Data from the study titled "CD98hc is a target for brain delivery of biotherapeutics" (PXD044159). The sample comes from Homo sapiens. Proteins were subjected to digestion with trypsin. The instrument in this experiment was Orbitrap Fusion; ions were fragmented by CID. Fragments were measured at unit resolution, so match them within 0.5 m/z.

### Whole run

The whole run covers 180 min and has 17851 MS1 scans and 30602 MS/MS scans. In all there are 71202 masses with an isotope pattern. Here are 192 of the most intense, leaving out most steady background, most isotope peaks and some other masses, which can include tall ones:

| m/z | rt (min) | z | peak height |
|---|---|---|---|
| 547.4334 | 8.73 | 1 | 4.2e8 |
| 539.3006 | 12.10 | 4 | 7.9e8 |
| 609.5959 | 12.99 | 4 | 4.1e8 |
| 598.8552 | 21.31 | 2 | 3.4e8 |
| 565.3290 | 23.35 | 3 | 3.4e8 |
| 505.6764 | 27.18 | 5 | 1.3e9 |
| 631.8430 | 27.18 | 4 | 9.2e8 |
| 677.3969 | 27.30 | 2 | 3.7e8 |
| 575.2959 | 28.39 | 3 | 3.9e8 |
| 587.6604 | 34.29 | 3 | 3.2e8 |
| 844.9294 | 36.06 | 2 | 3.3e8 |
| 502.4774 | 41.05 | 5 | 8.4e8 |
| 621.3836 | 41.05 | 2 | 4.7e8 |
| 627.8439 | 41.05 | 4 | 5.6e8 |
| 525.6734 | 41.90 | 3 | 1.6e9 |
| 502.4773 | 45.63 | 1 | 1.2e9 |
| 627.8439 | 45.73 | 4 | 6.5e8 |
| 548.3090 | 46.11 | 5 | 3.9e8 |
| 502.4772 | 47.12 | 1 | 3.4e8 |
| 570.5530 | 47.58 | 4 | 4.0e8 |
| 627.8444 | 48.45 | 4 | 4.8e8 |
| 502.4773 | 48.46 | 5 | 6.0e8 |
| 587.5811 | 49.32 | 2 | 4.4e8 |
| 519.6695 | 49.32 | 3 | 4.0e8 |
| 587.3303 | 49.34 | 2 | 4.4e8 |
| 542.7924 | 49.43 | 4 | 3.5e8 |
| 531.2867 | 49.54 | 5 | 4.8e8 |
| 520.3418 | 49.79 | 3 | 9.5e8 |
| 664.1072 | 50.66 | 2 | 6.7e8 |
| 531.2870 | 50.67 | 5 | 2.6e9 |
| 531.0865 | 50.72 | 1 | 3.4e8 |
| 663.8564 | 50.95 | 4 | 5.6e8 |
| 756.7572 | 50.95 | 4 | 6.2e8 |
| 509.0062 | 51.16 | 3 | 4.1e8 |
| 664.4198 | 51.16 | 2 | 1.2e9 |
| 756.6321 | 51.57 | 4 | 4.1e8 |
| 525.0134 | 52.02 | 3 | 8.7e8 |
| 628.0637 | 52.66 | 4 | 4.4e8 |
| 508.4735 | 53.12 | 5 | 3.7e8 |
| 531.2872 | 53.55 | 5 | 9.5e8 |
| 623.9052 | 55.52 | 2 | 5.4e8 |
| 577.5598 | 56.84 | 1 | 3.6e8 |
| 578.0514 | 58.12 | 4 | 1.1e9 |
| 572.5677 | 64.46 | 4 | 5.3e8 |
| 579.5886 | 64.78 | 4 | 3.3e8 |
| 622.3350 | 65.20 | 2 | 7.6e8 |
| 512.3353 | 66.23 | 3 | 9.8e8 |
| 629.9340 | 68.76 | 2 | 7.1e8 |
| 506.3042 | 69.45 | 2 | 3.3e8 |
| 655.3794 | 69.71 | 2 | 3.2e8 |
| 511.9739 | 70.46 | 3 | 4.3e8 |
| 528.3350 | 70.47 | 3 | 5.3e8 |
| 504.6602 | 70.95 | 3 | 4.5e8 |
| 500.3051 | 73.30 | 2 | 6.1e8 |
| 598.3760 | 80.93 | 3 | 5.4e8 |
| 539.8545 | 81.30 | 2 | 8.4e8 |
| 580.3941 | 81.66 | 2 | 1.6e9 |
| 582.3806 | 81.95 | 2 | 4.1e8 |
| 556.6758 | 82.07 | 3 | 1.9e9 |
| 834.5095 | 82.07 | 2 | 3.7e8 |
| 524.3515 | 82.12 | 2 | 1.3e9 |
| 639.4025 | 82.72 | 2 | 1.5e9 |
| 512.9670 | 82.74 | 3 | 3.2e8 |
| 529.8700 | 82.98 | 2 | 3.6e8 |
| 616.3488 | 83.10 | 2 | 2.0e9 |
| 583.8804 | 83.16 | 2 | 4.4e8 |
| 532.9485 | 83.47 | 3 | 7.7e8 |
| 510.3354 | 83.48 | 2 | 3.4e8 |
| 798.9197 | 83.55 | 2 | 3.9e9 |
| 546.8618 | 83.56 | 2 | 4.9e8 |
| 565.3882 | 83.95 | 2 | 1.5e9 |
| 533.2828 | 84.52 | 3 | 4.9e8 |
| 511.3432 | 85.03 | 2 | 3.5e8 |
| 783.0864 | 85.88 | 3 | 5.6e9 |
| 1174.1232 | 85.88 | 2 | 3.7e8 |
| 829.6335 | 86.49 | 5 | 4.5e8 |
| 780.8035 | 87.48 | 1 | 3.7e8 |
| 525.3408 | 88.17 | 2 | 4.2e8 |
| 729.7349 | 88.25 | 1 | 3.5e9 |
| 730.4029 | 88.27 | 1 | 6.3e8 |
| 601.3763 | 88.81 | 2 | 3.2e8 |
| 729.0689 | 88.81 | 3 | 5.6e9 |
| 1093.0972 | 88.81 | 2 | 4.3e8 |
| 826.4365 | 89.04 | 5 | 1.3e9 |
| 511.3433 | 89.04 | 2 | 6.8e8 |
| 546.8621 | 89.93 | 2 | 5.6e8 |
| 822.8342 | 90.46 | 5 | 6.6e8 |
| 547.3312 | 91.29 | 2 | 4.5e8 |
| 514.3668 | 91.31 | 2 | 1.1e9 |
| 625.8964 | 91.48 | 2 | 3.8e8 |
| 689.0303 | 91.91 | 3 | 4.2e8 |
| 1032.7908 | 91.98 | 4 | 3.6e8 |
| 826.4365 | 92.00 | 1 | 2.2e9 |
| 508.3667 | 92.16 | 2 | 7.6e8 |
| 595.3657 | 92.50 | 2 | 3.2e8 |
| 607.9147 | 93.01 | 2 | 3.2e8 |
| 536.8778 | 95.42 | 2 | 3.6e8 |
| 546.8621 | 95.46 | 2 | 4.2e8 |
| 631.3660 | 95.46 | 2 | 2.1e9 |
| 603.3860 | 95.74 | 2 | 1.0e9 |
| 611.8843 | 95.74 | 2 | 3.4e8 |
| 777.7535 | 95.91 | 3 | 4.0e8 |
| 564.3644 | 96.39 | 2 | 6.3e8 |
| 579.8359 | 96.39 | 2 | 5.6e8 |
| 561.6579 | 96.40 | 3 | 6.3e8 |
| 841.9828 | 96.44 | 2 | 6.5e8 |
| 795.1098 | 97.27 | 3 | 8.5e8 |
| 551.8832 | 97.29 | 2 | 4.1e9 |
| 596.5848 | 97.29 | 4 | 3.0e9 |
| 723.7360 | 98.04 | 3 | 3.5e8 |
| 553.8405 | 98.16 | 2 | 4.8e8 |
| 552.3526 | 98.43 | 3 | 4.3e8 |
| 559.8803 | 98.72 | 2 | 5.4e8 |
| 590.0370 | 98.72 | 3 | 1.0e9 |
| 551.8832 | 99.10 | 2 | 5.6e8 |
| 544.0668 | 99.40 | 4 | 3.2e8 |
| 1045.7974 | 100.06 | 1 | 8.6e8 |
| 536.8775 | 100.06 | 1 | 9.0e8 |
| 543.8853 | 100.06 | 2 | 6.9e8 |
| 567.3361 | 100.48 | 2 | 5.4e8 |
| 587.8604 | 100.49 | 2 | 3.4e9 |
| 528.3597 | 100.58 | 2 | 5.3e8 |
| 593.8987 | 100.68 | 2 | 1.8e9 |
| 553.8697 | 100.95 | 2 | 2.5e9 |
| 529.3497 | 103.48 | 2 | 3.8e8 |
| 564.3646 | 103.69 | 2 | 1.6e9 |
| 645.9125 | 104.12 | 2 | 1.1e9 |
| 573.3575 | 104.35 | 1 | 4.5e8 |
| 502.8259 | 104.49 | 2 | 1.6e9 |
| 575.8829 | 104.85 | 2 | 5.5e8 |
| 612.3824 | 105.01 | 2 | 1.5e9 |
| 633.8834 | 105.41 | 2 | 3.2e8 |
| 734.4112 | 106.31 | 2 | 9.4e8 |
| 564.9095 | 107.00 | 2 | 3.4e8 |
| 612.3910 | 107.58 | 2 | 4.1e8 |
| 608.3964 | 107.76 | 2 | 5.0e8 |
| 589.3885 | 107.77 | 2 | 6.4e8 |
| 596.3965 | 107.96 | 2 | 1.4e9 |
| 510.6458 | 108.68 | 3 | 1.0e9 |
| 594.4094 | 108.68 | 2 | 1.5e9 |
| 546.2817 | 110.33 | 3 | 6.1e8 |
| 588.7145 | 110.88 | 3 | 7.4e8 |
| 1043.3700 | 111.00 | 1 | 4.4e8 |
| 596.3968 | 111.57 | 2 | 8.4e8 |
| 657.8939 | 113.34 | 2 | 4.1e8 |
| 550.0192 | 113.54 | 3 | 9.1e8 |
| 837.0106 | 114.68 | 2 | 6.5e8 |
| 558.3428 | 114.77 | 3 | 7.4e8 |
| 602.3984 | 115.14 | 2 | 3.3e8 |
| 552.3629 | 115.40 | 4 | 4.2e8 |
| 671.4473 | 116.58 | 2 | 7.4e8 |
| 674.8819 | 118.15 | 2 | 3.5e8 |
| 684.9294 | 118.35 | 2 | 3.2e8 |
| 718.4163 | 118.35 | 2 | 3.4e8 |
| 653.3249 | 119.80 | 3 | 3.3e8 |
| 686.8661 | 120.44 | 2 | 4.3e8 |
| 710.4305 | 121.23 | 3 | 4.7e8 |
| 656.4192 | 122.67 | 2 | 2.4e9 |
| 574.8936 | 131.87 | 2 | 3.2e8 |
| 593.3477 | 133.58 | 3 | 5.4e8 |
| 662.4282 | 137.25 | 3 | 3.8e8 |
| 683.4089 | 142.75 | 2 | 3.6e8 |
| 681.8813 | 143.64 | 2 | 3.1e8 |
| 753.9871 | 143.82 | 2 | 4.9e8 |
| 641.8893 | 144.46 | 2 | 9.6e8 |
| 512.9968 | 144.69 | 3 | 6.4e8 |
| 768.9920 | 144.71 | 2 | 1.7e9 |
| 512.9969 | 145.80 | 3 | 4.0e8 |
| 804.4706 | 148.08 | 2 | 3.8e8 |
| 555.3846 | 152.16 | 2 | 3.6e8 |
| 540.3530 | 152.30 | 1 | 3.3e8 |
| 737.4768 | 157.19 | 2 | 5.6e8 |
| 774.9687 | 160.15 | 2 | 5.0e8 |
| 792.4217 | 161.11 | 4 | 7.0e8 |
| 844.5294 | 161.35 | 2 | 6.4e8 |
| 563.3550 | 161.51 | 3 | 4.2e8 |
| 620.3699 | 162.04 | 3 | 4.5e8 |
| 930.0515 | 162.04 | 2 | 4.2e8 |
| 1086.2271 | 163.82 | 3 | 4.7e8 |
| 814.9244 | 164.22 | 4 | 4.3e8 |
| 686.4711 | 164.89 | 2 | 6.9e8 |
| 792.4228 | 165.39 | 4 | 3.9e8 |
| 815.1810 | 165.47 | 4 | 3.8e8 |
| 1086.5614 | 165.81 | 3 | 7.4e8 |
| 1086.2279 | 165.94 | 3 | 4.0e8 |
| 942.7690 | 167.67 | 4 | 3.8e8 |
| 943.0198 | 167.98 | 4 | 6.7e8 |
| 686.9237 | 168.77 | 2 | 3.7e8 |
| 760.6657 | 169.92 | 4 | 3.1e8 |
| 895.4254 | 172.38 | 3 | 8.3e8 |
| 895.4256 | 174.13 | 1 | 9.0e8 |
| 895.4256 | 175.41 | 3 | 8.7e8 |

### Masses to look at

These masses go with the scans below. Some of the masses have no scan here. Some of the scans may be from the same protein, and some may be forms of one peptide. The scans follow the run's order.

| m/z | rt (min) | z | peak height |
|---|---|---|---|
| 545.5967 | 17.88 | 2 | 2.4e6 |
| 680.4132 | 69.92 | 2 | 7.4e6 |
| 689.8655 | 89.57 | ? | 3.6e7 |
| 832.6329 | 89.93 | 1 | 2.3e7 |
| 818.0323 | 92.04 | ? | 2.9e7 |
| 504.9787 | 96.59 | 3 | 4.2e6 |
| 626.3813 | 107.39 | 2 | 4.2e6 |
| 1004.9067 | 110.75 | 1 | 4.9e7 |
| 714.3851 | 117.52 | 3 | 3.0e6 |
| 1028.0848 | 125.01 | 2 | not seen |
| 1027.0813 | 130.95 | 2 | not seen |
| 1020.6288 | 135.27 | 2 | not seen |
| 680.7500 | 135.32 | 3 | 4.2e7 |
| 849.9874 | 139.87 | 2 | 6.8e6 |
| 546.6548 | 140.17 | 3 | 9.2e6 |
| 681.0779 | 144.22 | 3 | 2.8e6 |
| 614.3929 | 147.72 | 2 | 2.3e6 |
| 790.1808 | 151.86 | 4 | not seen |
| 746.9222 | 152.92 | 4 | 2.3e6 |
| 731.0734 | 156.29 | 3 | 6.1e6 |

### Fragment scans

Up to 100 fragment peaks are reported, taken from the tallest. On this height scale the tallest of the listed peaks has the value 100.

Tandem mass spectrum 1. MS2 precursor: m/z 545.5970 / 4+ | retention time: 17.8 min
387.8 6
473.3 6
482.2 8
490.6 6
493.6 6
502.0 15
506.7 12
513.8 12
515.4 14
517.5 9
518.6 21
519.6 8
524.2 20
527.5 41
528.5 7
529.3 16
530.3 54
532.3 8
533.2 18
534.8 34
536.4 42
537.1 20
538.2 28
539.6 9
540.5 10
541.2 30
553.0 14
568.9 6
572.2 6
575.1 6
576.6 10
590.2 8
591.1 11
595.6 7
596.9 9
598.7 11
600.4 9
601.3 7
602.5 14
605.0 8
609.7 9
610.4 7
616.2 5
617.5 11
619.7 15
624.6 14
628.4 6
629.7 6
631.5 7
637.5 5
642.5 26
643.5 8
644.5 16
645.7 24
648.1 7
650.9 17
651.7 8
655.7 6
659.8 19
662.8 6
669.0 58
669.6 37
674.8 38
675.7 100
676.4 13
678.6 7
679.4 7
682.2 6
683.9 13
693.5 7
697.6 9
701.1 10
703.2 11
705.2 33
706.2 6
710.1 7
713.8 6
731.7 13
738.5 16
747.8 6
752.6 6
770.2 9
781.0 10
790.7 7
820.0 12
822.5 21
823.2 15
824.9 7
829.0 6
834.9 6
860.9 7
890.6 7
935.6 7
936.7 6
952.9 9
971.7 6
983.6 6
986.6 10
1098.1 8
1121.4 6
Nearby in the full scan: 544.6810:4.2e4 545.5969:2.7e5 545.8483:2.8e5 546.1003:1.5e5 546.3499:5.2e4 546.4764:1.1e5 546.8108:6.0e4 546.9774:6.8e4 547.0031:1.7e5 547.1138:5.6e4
Match: unassigned

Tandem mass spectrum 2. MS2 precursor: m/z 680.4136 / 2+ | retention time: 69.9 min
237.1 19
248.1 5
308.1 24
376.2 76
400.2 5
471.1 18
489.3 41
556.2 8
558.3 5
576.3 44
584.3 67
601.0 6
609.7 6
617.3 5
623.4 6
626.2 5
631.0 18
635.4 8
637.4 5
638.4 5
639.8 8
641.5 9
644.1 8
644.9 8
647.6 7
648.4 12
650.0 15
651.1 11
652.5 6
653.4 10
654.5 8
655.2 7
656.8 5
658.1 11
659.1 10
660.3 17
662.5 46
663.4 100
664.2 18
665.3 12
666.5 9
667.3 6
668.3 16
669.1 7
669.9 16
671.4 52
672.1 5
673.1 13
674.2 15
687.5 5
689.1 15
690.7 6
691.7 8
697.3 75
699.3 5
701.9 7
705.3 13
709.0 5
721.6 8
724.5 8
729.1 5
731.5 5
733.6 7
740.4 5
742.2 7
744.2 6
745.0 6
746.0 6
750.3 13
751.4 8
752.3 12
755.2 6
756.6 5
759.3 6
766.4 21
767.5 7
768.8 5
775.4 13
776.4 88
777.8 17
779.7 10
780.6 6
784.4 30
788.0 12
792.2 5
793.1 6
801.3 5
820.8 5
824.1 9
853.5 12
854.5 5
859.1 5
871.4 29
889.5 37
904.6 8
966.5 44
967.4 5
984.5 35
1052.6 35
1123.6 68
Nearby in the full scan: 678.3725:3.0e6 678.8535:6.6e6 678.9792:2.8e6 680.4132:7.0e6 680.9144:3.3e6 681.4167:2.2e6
Match: VHAYIISSLK[TMT6plex]
Reliability: 99%
Source protein: EH domain-containing protein 3 (EHD3, Q9NZN3) (or a close relative)
Assigned peaks: 663.4 (y_4) | 776.4 (y_5) | 376.2 (y_1) | 697.3 (b_6) | 1123.6 (y_8) | 584.3 (b_5) | 671.4 (parent-H2O²⁺) | 576.3 (y_3) | 966.5 (b_9-H2O) | 489.3 (y_2) | 889.5 (y_6) | 984.5 (b_9) | 1052.6 (y_7) | 784.4 (b_7) | 871.4 (b_8) | 308.1 (b_3) | 766.4 (b_7-H2O) | 237.1 (b_2) | 471.1 (b_4) | 631.0 (y_9²⁺) | 664.2 (y_4+i) | 556.2 (a_5) | 767.5 (b_7-H2O+i) | 967.4 (b_9-H2O+i) | 558.3 (y_3-H2O)

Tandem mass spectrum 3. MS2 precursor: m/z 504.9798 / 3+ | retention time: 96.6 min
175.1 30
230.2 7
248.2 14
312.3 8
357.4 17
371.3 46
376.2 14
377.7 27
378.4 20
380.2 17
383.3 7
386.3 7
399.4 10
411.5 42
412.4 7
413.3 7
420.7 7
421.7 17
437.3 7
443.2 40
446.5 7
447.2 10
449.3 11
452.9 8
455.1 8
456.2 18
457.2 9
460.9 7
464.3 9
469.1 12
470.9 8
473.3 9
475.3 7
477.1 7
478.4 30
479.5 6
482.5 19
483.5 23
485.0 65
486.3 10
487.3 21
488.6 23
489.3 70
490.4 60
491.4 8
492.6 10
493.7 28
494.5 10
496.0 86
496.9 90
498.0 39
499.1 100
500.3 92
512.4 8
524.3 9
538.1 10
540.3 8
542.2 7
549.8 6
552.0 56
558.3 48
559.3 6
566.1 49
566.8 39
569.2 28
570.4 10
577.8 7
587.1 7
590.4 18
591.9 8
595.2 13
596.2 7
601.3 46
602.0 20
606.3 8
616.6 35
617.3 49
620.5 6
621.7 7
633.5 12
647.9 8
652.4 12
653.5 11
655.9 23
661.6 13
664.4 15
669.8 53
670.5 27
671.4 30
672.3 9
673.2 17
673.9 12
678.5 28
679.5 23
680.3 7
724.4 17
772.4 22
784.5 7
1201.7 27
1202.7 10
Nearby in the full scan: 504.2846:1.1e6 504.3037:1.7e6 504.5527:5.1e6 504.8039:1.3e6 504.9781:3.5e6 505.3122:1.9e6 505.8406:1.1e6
Match: [TMT6plex]-RLLETLFVHR
Reliability: 99%
Source protein: Very-long-chain enoyl-CoA reductase (TECR, Q9NZ01)
Assigned peaks: 499.1 (parent-H2O³⁺) | 552.0 (b_7²⁺) | 669.8 (b_9²⁺) | 558.3 (y_4) | 601.3 (b_8²⁺) | 371.3 (b_4²⁺) | 175.1 (y_1) | 478.4 (b_6²⁺) | 671.4 (y_5) | 1201.7 (b_8) | 772.4 (y_6) | 421.7 (b_5²⁺) | 724.4 (b_4-NH3) | 447.2 (b_9³⁺) | 1202.7 (b_8+i) | 672.3 (y_5+i) | 312.3 (y_2) | 386.3 (b_1) | 559.3 (y_4+i)

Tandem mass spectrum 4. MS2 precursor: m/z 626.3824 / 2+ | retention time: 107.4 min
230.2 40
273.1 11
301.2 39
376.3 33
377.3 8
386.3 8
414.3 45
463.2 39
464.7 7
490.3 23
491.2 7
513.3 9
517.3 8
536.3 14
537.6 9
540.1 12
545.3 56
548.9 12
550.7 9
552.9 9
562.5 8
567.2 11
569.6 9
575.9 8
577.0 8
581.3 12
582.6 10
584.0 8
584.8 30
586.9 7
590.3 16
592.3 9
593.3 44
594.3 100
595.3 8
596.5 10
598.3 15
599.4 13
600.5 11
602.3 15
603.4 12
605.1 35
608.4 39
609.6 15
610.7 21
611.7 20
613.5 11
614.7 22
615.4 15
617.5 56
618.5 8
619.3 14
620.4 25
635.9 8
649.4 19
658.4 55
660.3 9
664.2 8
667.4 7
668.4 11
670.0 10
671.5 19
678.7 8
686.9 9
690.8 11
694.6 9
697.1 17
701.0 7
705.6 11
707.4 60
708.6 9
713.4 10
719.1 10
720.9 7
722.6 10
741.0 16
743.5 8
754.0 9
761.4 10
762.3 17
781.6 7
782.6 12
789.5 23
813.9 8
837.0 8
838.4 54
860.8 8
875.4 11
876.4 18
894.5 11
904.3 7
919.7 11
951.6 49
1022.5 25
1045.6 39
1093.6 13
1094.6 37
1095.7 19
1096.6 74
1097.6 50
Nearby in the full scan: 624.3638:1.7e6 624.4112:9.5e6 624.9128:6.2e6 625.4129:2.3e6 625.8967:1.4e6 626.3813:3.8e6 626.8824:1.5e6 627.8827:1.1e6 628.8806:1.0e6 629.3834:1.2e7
Match: [TMT6plex]-ALMLMSK[TMT6plex]
Reliability: 99%
Source protein: Mitogen-activated protein kinase kinase kinase kinase 2 (MAP4K2, Q12851)
Assigned peaks: 594.3 (y_3) | 707.4 (y_4) | 545.3 (b_3) | 617.5 (parent-H2O²⁺) | 658.4 (b_4) | 838.4 (y_5) | 951.6 (y_6) | 414.3 (b_2) | 463.2 (y_2) | 301.2 (b_1) | 376.3 (y_1) | 789.5 (b_5) | 595.3 (y_3+i) | 377.3 (y_1+i) | 517.3 (a_3) | 386.3 (a_2)

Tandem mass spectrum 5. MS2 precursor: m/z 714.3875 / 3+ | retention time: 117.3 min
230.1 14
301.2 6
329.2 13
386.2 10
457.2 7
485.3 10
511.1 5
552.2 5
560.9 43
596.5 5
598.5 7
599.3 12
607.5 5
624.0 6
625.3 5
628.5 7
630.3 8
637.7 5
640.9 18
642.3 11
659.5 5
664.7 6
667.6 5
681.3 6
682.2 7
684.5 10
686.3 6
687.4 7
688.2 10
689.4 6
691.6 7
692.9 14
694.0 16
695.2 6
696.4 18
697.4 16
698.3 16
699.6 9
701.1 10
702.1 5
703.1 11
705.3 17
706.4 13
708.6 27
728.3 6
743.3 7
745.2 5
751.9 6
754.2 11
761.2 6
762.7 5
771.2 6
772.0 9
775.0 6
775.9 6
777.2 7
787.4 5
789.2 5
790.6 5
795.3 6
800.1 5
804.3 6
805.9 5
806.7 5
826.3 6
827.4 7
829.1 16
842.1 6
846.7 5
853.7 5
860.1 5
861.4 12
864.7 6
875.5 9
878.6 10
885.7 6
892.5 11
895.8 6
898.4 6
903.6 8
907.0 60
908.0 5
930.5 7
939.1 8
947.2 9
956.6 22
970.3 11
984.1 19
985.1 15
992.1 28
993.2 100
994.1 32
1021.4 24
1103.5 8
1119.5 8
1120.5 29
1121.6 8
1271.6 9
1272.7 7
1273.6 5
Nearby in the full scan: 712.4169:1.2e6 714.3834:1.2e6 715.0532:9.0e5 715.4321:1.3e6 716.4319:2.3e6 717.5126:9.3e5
Match: [TMT6plex]-VGVNDFC[Carbamidomethyl]PMGFGVK[TMT6plex]R
Reliability: 99%
Source protein: Biglycan (BGN, P21810)
Assigned peaks: 907.0 (y_14²⁺) | 560.9 (y_8²⁺) | 1120.5 (y_8) | 708.6 (parent-H2O³⁺) | 1021.4 (b_7) | 984.1 (b_14²⁺) | 696.4 (b_5-H2O) | 640.9 (y_9²⁺) | 829.1 (y_12²⁺) | 329.2 (b_1) | 861.4 (b_6) | 599.3 (b_4) | 892.5 (y_6) | 878.6 (y_13²⁺) | 485.3 (b_3) | 386.2 (b_2) | 875.5 (y_6-NH3) | 772.0 (y_11²⁺) | 1103.5 (y_8-NH3) | 1121.6 (y_8+i) | 301.2 (a_1) | 625.3 (b_9²⁺)

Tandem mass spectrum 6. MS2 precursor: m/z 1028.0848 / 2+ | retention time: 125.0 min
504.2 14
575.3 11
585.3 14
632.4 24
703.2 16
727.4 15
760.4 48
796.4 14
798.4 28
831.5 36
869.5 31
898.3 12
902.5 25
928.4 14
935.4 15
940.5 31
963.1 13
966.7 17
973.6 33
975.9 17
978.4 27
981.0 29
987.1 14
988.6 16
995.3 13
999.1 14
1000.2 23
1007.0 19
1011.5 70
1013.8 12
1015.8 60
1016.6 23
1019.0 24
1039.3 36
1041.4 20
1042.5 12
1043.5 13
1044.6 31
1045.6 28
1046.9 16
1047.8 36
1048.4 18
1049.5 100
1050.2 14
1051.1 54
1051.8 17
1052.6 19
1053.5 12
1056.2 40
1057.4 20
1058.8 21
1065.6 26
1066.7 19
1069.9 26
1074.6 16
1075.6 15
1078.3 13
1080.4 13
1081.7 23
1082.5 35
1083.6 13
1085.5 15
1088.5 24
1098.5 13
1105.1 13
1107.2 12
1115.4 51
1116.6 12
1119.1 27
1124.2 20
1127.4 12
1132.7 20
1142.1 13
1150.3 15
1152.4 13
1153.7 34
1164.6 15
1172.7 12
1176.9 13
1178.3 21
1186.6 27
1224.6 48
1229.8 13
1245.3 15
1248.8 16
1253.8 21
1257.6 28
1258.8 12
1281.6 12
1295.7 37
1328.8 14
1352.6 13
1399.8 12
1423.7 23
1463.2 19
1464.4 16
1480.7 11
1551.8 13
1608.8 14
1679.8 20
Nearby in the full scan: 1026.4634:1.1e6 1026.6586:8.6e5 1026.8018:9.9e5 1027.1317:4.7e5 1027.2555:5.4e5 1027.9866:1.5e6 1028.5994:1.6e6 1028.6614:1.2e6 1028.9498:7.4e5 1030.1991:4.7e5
Match: [TMT6plex]-AAAAAAAAAAAAAAAGAGAGAK[TMT6plex]
Reliability: 99%
Source protein: Solute carrier family 12 member 2 (SLC12A2, P55011)
Assigned peaks: 1011.5 (b_11) | 760.4 (y_7) | 1224.6 (b_14) | 1295.7 (b_15) | 831.5 (y_8) | 1082.5 (b_12) | 1153.7 (b_13) | 973.6 (y_10) | 940.5 (b_10) | 869.5 (b_9) | 1044.6 (y_11) | 798.4 (b_8) | 1257.6 (y_14) | 1186.6 (y_13) | 902.5 (y_9) | 632.4 (y_5) | 1019.0 (parent-H2O²⁺) | 1423.7 (b_17) | 1679.8 (b_21) | 727.4 (b_7) | 1328.8 (y_15) | 585.3 (b_5) | 1608.8 (b_20) | 504.2 (y_3) | 1083.6 (b_12+i) | 1551.8 (b_19) | 1399.8 (y_16) | 1258.8 (y_14+i) | 575.3 (y_4) | 1480.7 (b_18)

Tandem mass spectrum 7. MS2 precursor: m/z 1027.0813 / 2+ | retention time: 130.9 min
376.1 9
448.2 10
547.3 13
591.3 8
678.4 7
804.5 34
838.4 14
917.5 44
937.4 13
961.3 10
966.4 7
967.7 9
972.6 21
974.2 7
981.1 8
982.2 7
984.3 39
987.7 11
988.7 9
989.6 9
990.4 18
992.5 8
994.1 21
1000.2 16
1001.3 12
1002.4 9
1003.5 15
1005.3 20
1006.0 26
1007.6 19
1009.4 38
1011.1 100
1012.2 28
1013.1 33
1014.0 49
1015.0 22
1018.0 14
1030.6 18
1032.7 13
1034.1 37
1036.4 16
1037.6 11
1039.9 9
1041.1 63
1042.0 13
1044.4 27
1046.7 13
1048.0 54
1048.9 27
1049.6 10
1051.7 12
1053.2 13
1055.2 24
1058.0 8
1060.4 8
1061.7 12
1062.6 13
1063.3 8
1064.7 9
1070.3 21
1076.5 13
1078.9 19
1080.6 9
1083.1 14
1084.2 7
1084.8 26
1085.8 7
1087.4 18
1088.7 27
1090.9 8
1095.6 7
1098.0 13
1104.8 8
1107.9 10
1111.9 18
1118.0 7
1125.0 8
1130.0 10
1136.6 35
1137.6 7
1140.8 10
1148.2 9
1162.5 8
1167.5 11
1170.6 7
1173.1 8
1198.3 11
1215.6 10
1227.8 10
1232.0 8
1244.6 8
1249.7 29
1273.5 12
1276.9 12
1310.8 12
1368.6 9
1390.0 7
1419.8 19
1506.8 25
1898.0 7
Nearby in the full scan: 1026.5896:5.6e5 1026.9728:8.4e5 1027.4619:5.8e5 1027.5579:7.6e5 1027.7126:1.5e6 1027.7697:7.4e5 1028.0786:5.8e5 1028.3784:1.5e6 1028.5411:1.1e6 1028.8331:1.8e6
Match: [TMT6plex]-AFVSGLLIGQC[Carbamidomethyl]SSQK[TMT6plex]
Reliability: 99%
Source protein: Protein odr-4 homolog (ODR4, Q5SWX8)
Assigned peaks: 917.5 (b_7) | 1136.6 (y_8) | 804.5 (b_6) | 1249.7 (y_9) | 1506.8 (y_12) | 1419.8 (y_11) | 1030.6 (b_8) | 838.4 (y_5) | 1018.0 (parent-H2O²⁺) | 547.3 (b_3) | 1215.6 (b_10) | 448.2 (b_2) | 376.1 (y_1) | 591.3 (y_3) | 678.4 (y_4) | 1137.6 (y_8+i) | 966.4 (y_6)

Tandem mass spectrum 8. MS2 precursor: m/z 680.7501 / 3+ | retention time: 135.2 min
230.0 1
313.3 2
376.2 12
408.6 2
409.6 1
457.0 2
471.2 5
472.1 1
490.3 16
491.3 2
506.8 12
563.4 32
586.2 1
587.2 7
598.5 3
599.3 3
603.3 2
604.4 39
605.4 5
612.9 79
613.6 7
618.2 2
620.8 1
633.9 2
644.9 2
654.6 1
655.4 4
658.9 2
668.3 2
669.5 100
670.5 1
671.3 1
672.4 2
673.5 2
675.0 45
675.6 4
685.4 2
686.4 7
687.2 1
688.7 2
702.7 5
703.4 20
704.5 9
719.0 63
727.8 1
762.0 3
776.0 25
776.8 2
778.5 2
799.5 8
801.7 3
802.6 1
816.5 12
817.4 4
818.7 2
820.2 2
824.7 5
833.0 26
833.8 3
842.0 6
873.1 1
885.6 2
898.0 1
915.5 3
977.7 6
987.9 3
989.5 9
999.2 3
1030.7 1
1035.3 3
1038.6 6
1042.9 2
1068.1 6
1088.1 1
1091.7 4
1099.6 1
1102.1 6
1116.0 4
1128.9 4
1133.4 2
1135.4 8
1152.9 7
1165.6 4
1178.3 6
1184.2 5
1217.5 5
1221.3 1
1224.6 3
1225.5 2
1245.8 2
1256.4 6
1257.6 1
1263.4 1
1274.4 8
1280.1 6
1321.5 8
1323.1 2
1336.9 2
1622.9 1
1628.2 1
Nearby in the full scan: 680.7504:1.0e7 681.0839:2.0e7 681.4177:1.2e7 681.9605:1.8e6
Match: [TMT6plex]-GLQHLYALVLVNNK[TMT6plex]
Reliability: 99%
Source protein: Biglycan (BGN, P21810)
Assigned peaks: 669.5 (b_10²⁺) | 612.9 (b_9²⁺) | 719.0 (b_11²⁺) | 675.0 (parent-H2O³⁺) | 604.4 (y_3) | 563.4 (b_8²⁺) | 833.0 (b_13²⁺) | 776.0 (b_12²⁺) | 703.4 (y_4) | 490.3 (y_2) | 816.5 (y_5) | 506.8 (b_7²⁺) | 376.2 (y_1) | 704.5 (y_4+i) | 799.5 (y_5-NH3) | 686.4 (y_4-NH3) | 471.2 (b_6²⁺) | 605.4 (y_3+i) | 817.4 (y_5+i) | 915.5 (y_6) | 1224.6 (b_9) | 491.3 (y_2+i) | 1225.5 (b_9+i) | 687.2 (y_4-NH3+i)

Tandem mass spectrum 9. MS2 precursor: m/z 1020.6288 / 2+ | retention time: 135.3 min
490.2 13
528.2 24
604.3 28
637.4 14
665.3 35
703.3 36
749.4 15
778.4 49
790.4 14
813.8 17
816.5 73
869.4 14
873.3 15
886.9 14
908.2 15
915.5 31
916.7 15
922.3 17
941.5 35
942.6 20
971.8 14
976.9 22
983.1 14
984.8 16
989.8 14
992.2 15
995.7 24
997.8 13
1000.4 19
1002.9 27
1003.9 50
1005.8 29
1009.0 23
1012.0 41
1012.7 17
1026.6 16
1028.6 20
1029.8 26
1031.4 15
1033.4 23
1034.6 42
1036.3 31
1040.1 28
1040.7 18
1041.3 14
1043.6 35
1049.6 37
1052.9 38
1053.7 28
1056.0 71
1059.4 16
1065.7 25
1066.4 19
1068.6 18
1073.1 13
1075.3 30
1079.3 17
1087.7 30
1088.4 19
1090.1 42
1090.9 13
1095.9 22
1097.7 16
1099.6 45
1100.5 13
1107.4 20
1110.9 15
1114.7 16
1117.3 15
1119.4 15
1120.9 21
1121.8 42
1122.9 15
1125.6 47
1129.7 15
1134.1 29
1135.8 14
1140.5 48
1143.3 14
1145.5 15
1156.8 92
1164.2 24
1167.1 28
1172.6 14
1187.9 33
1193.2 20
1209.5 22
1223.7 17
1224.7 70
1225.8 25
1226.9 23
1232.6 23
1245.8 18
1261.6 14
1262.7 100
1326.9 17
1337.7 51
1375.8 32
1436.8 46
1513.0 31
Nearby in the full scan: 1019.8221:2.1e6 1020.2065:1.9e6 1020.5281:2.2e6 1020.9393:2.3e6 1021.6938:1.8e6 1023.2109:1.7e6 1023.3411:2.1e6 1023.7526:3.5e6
Same neutral mass as scan 8, in a different charge state and at about the same time. Recurring here: scan 8's b_9, y_2, y_3, y_4, y_5 and y_6.
Match: [TMT6plex]-GLQHLYALVLVNNK[TMT6plex]
Reliability: 90%
Source protein: Biglycan (BGN, P21810)
Assigned peaks: 1262.7 (y_9) | 816.5 (y_5) | 1224.7 (b_9) | 1337.7 (b_10) | 778.4 (b_5) | 1125.6 (b_8) | 1436.8 (b_11) | 1099.6 (y_8) | 703.3 (y_4) | 941.5 (b_6) | 665.3 (b_4) | 1375.8 (y_10) | 1513.0 (y_11) | 915.5 (y_6) | 604.3 (y_3) | 1225.8 (b_9+i) | 528.2 (b_3) | 1028.6 (y_7) | 942.6 (b_6+i) | 916.7 (y_6+i) | 1100.5 (y_8+i) | 490.2 (y_2)

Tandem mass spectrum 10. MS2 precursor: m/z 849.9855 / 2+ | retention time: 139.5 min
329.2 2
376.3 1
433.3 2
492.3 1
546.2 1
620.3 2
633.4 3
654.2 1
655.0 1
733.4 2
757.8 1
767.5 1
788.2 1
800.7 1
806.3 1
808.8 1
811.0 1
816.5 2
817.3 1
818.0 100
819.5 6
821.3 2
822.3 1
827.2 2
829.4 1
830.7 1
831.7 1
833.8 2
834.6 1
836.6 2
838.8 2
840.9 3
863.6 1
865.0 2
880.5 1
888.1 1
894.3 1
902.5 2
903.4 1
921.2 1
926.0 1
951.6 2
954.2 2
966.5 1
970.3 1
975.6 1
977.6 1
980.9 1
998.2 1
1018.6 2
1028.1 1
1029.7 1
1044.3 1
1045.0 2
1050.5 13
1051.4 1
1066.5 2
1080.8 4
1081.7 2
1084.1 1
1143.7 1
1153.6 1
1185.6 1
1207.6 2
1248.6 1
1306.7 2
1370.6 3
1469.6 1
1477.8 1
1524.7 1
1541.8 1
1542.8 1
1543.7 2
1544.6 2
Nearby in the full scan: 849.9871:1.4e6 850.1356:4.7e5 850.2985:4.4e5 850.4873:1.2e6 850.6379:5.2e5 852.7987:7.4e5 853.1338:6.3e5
Match: [TMT6plex]-VYGALM[Oxidation]WSLGK[TMT6plex]
Reliability: 90%
Source protein: EH domain-containing protein 3 (EHD3, Q9NZN3) (or a close relative)
Assigned peaks: 819.5 (y_5) | 1370.6 (y_10) | 840.9 (parent-H2O²⁺) | 633.4 (y_4) | 733.4 (b_5) | 433.3 (y_2)

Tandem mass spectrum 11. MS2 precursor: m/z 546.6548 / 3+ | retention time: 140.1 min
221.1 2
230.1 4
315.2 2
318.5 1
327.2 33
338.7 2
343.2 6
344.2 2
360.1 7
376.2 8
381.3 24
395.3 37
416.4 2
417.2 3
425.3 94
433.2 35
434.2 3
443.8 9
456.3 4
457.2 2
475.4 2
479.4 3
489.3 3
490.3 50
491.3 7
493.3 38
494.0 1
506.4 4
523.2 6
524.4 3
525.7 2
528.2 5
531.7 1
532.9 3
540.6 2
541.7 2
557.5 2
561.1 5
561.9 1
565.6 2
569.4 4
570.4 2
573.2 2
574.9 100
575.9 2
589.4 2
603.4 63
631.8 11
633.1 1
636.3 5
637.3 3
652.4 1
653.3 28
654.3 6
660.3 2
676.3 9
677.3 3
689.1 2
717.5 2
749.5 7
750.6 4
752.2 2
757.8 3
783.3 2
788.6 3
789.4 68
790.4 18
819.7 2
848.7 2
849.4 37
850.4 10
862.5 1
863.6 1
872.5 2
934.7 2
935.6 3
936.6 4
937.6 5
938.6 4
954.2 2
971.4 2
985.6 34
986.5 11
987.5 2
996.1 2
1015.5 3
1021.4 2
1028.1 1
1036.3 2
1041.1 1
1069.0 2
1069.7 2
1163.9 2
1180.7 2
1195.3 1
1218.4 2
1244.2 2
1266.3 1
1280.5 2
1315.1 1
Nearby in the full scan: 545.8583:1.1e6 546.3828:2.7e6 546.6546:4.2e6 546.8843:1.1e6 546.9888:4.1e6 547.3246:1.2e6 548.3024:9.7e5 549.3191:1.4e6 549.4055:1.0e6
Match: [TMT6plex]-LM[Oxidation]WIPVYGGK[TMT6plex]
Reliability: 95%
Could also be: [TMT6plex]-LMW[Oxidation]IPVYGGK[TMT6plex] (confidence 5%)
Localization is not certain.
Source protein: Collagen alpha-1(XIV) chain (COL14A1, Q05707)
Assigned peaks (top candidate): 574.9 (y_8²⁺ or b_7²⁺) | 425.3 (y_6²⁺) | 789.4 (b_4) | 603.4 (b_8²⁺) | 490.3 (y_3) | 493.3 (b_6²⁺) | 849.4 (y_6) | 395.3 (b_4²⁺) | 433.2 (y_2) | 985.6 (b_6) | 327.2 (y_4²⁺) | 653.3 (y_4) | 790.4 (b_4+i) | 631.8 (b_9²⁺) | 986.5 (b_6+i) | 850.4 (y_6+i) | 676.3 (b_3) | 443.8 (b_5²⁺) | 376.2 (y_1) | 491.3 (y_3+i) | 343.2 (b_1) | 654.3 (y_4+i) | 636.3 (y_4-NH3) | 434.2 (y_2+i) | 677.3 (b_3+i) | 315.2 (a_1)

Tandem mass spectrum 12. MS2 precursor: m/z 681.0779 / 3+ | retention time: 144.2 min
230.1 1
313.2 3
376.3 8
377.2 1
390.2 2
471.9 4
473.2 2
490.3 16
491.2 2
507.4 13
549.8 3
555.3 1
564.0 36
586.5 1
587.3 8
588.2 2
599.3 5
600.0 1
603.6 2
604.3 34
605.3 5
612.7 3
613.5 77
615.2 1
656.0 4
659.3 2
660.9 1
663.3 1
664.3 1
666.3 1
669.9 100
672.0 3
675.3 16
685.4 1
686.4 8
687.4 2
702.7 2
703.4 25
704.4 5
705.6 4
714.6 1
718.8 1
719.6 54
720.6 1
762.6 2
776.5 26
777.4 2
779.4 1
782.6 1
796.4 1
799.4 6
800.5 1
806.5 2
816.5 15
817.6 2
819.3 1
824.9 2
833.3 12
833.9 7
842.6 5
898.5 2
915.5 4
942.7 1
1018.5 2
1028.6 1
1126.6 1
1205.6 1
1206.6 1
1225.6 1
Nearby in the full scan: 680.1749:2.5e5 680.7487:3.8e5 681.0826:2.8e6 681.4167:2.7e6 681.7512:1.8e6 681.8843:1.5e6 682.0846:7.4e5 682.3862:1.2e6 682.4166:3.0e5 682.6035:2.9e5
Compared with scan 9, this peptide measures about 0.97 Da heavier. Recurring here: scan 9's y_2, y_3, y_4, y_5, y_6 and y_7.
Match: [TMT6plex]-GLQ[Deamidated]HLYALVLVNNK[TMT6plex]
Reliability: 95%
Source protein: Biglycan (BGN, P21810)
Assigned peaks: 669.9 (b_10²⁺) | 613.5 (b_9²⁺) | 719.6 (b_11²⁺) | 564.0 (b_8²⁺) | 604.3 (y_3) | 776.5 (b_12²⁺) | 703.4 (y_4) | 490.3 (y_2) | 675.3 (parent-H2O³⁺) | 816.5 (y_5) | 507.4 (b_7²⁺) | 833.3 (b_13²⁺) | 686.4 (y_4-NH3) | 587.3 (y_3-NH3) | 376.3 (y_1) | 799.4 (y_5-NH3) | 605.3 (y_3+i) | 704.4 (y_4+i) | 915.5 (y_6) | 471.9 (b_6²⁺) | 491.2 (y_2+i) | 473.2 (y_2-NH3) | 817.6 (y_5+i) | 687.4 (y_4-NH3+i) | 588.2 (y_3-NH3+i) | 1126.6 (b_8) | 1028.6 (y_7) | 800.5 (y_5-NH3+i) | 377.2 (y_1+i)

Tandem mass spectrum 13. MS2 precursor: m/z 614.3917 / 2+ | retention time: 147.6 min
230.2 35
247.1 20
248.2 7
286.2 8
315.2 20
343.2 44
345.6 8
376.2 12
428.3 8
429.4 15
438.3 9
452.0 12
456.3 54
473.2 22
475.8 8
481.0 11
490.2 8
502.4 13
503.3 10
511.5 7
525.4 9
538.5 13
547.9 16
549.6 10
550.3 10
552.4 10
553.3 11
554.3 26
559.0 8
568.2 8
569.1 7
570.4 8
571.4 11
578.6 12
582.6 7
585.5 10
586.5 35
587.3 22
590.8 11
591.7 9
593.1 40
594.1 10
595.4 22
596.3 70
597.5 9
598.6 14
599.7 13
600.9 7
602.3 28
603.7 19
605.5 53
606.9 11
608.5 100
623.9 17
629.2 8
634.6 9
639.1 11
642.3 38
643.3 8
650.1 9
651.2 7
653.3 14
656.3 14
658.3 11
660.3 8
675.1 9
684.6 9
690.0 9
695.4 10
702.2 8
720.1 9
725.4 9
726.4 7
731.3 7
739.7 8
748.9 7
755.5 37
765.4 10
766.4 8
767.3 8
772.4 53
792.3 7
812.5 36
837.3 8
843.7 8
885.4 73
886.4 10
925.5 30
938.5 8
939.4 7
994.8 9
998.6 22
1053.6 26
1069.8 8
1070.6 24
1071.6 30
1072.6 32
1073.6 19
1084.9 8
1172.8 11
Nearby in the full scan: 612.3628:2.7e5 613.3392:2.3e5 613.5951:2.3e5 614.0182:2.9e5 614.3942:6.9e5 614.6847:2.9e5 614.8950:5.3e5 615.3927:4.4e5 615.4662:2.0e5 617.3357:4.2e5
Match: [TMT6plex]-LLWIGLQR
Reliability: 99%
Source protein: Endosialin (CD248, Q9HCU0)
Assigned peaks: 885.4 (y_7) | 456.3 (b_2) | 772.4 (y_6) | 605.5 (parent-H2O²⁺) | 343.2 (b_1) | 642.3 (b_3) | 755.5 (b_4) | 812.5 (b_5) | 586.5 (y_5) | 925.5 (b_6) | 1053.6 (b_7) | 473.2 (y_4) | 315.2 (a_1) | 886.4 (y_7+i) | 438.3 (b_2-H2O) | 643.3 (b_3+i) | 286.2 (y_2-NH3) | 428.3 (a_2)

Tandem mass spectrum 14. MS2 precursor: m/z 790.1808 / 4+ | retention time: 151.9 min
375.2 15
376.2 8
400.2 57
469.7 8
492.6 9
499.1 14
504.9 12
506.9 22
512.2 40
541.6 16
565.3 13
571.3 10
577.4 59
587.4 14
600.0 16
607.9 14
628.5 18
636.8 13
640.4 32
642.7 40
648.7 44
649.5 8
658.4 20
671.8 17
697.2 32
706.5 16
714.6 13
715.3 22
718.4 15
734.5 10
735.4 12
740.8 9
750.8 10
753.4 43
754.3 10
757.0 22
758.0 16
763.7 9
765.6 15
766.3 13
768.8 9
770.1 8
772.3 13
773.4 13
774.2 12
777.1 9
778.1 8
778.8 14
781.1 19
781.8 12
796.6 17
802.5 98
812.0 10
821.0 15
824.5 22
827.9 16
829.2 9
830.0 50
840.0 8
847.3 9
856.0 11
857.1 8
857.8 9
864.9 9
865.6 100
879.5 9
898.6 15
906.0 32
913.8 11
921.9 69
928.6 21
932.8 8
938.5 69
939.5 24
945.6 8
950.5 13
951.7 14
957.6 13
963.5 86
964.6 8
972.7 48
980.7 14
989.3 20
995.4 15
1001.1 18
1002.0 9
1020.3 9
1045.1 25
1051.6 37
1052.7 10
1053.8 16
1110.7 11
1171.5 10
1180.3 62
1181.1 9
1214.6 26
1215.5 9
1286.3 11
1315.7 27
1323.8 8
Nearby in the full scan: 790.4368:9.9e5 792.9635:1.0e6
Match: [TMT6plex]-K[TMT6plex]PDVNWGSSTQALTYLNALQHSIR
Reliability: 99%
Source protein: Solute carrier family 12 member 2 (SLC12A2, P55011)
Assigned peaks: 865.6 (b_12²⁺) | 963.5 (b_14-H2O²⁺) | 921.9 (b_13²⁺) | 938.5 (y_8) | 1180.3 (y_21²⁺) | 400.2 (b_3²⁺) | 830.0 (b_11²⁺) | 972.7 (b_14²⁺) | 753.4 (y_6) | 512.2 (y_4) | 1051.6 (y_9) | 640.4 (y_5) | 1315.7 (y_11) | 1214.6 (y_10) | 939.5 (y_8+i) | 506.9 (b_5²⁺) | 824.5 (y_7) | 628.5 (b_7²⁺) | 671.8 (b_8²⁺) | 898.6 (b_4) | 375.2 (y_3) | 587.4 (b_1) | 980.7 (y_18²⁺) | 735.4 (y_6-H2O) | 1286.3 (y_23²⁺) | 1110.7 (b_16²⁺) | 1052.7 (y_9+i) | 754.3 (y_6+i) | 1215.5 (y_10+i) | 864.9 (y_15²⁺) | 1323.8 (b_20²⁺)

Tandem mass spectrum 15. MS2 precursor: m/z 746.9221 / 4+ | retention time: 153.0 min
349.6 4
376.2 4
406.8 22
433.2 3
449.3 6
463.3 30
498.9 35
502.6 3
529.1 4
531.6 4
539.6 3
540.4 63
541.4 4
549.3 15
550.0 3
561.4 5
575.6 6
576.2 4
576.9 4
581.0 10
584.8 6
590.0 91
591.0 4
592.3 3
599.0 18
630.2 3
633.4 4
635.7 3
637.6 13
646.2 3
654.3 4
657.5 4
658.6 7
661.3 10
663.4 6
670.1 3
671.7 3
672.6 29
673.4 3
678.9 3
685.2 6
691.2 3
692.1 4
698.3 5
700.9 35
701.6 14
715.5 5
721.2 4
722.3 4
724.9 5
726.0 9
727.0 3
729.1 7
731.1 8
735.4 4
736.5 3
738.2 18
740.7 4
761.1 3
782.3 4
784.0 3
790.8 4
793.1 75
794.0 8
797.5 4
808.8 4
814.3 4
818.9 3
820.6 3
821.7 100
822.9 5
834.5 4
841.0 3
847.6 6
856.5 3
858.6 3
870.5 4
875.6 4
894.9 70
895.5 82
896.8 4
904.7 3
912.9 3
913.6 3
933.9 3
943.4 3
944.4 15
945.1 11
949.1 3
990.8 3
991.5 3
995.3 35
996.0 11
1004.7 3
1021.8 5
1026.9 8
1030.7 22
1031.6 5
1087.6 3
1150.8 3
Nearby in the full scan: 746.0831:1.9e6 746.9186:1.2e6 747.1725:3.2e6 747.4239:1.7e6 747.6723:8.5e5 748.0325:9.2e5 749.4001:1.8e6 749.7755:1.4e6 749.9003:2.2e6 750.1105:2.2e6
Match: [TMT6plex]-MSLHNLATVFGPTLLRPSEVESK[TMT6plex]
Reliability: 99%
Source protein: Active breakpoint cluster region-related protein (ABR, Q12979)
Assigned peaks: 821.7 (y_13²⁺) | 793.1 (y_12²⁺) | 894.9 (y_14²⁺) | 700.9 (b_11²⁺) | 995.3 (y_16²⁺) | 498.9 (b_7²⁺) | 463.3 (y_2) | 672.6 (b_10²⁺) | 406.8 (b_5²⁺) | 1030.7 (y_17²⁺ or b_17-H2O²⁺) | 599.0 (b_9²⁺) | 944.4 (y_15²⁺) | 549.3 (b_8²⁺) | 637.6 (y_9²⁺) | 661.3 (b_16³⁺) | 581.0 (y_8²⁺) | 698.3 (b_4) | 561.4 (b_3) | 376.2 (y_1) | 592.3 (y_3)

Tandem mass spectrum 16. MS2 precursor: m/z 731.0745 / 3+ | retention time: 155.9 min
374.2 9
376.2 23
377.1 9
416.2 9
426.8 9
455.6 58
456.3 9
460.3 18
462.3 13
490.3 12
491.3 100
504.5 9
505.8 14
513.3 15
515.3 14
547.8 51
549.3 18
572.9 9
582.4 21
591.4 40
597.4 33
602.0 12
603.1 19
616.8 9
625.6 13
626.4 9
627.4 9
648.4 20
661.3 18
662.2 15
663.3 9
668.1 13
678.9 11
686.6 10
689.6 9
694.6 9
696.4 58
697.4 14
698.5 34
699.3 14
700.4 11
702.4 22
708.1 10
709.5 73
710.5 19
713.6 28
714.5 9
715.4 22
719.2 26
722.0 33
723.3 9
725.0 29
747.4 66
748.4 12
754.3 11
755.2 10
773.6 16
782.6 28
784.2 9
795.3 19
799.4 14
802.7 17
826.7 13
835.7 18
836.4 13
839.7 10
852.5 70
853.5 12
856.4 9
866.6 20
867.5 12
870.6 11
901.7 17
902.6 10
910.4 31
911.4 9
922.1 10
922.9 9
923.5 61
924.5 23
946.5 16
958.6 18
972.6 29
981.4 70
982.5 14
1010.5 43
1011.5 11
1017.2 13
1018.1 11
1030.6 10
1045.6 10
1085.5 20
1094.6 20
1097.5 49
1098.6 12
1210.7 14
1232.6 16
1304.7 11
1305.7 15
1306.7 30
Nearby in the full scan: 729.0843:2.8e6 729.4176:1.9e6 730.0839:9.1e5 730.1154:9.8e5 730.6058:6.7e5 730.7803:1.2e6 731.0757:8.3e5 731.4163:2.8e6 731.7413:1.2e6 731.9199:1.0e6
Match: [TMT6plex]-EAAFVYAISSAGVVHAITR
Reliability: 99%
Source protein: Protein Wnt-2b (WNT2B, Q93097)
Assigned peaks: 981.4 (b_7) | 852.5 (y_8) | 747.4 (b_5) | 923.5 (y_9) | 696.4 (y_6) | 1097.5 (y_11) | 1010.5 (y_10) | 591.4 (b_9²⁺) | 597.4 (y_5) | 910.4 (b_6) | 924.5 (y_9+i) | 1094.6 (b_8) | 648.4 (b_4) | 866.6 (b_15²⁺) | 958.6 (b_17²⁺) | 549.3 (y_11²⁺) | 460.3 (y_4) | 505.8 (y_10²⁺) | 982.5 (b_7+i) | 1210.7 (y_12) | 697.4 (y_6+i) | 462.3 (y_9²⁺) | 853.5 (y_8+i) | 1098.6 (y_11+i) | 1011.5 (y_10+i) | 911.4 (b_6+i)

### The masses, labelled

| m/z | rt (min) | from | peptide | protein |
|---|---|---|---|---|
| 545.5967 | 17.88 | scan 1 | not assigned | - |
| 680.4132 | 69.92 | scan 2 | VHAYIISSLK[TMT6plex] | EHD3 (or a close relative) |
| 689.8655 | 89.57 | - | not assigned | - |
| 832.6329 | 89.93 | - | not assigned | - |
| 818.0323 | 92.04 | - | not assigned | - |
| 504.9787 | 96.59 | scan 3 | [TMT6plex]-RLLETLFVHR | TECR |
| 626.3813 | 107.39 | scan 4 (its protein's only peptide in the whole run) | [TMT6plex]-ALMLMSK[TMT6plex] | MAP4K2 (rests on one peptide) |
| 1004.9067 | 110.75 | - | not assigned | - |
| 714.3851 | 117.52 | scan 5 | [TMT6plex]-VGVNDFC[Carbamidomethyl]PMGFGVK[TMT6plex]R | BGN |
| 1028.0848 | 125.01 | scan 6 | [TMT6plex]-AAAAAAAAAAAAAAAGAGAGAK[TMT6plex] | SLC12A2 |
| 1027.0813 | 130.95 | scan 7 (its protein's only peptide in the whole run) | [TMT6plex]-AFVSGLLIGQC[Carbamidomethyl]SSQK[TMT6plex] | ODR4 (rests on one peptide) |
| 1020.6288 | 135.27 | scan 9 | [TMT6plex]-GLQHLYALVLVNNK[TMT6plex] | BGN |
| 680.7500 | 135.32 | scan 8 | [TMT6plex]-GLQHLYALVLVNNK[TMT6plex] | BGN |
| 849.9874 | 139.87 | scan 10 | [TMT6plex]-VYGALM[Oxidation]WSLGK[TMT6plex] | EHD3 (or a close relative) |
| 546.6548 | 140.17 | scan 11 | [TMT6plex]-LM[Oxidation]WIPVYGGK[TMT6plex] (site uncertain) | COL14A1 |
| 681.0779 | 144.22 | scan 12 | [TMT6plex]-GLQ[Deamidated]HLYALVLVNNK[TMT6plex] | BGN |
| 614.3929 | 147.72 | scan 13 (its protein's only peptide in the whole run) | [TMT6plex]-LLWIGLQR | CD248 (rests on one peptide) |
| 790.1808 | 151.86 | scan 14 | [TMT6plex]-K[TMT6plex]PDVNWGSSTQALTYLNALQHSIR | SLC12A2 |
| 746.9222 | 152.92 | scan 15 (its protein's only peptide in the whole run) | [TMT6plex]-MSLHNLATVFGPTLLRPSEVESK[TMT6plex] | ABR (rests on one peptide) |
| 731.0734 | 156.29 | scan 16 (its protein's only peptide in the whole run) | [TMT6plex]-EAAFVYAISSAGVVHAITR | WNT2B (rests on one peptide) |

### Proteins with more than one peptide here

- Scans 2 and 10: 2 peptides of EH domain-containing protein 3 (EHD3, Q9NZN3). These scans cover residues 232-242 and 306-315 of its 535 residues. Each could also come from a close relative.
- Scans 5, 8, 9 and 12: 2 peptides of Biglycan (BGN, P21810). These scans cover residues 112-125 and 315-329 of its 368 residues.
- Scans 6 and 14: 2 peptides of Solute carrier family 12 member 2 (SLC12A2, P55011). These scans cover residues 93-114 and 753-776 of its 1212 residues.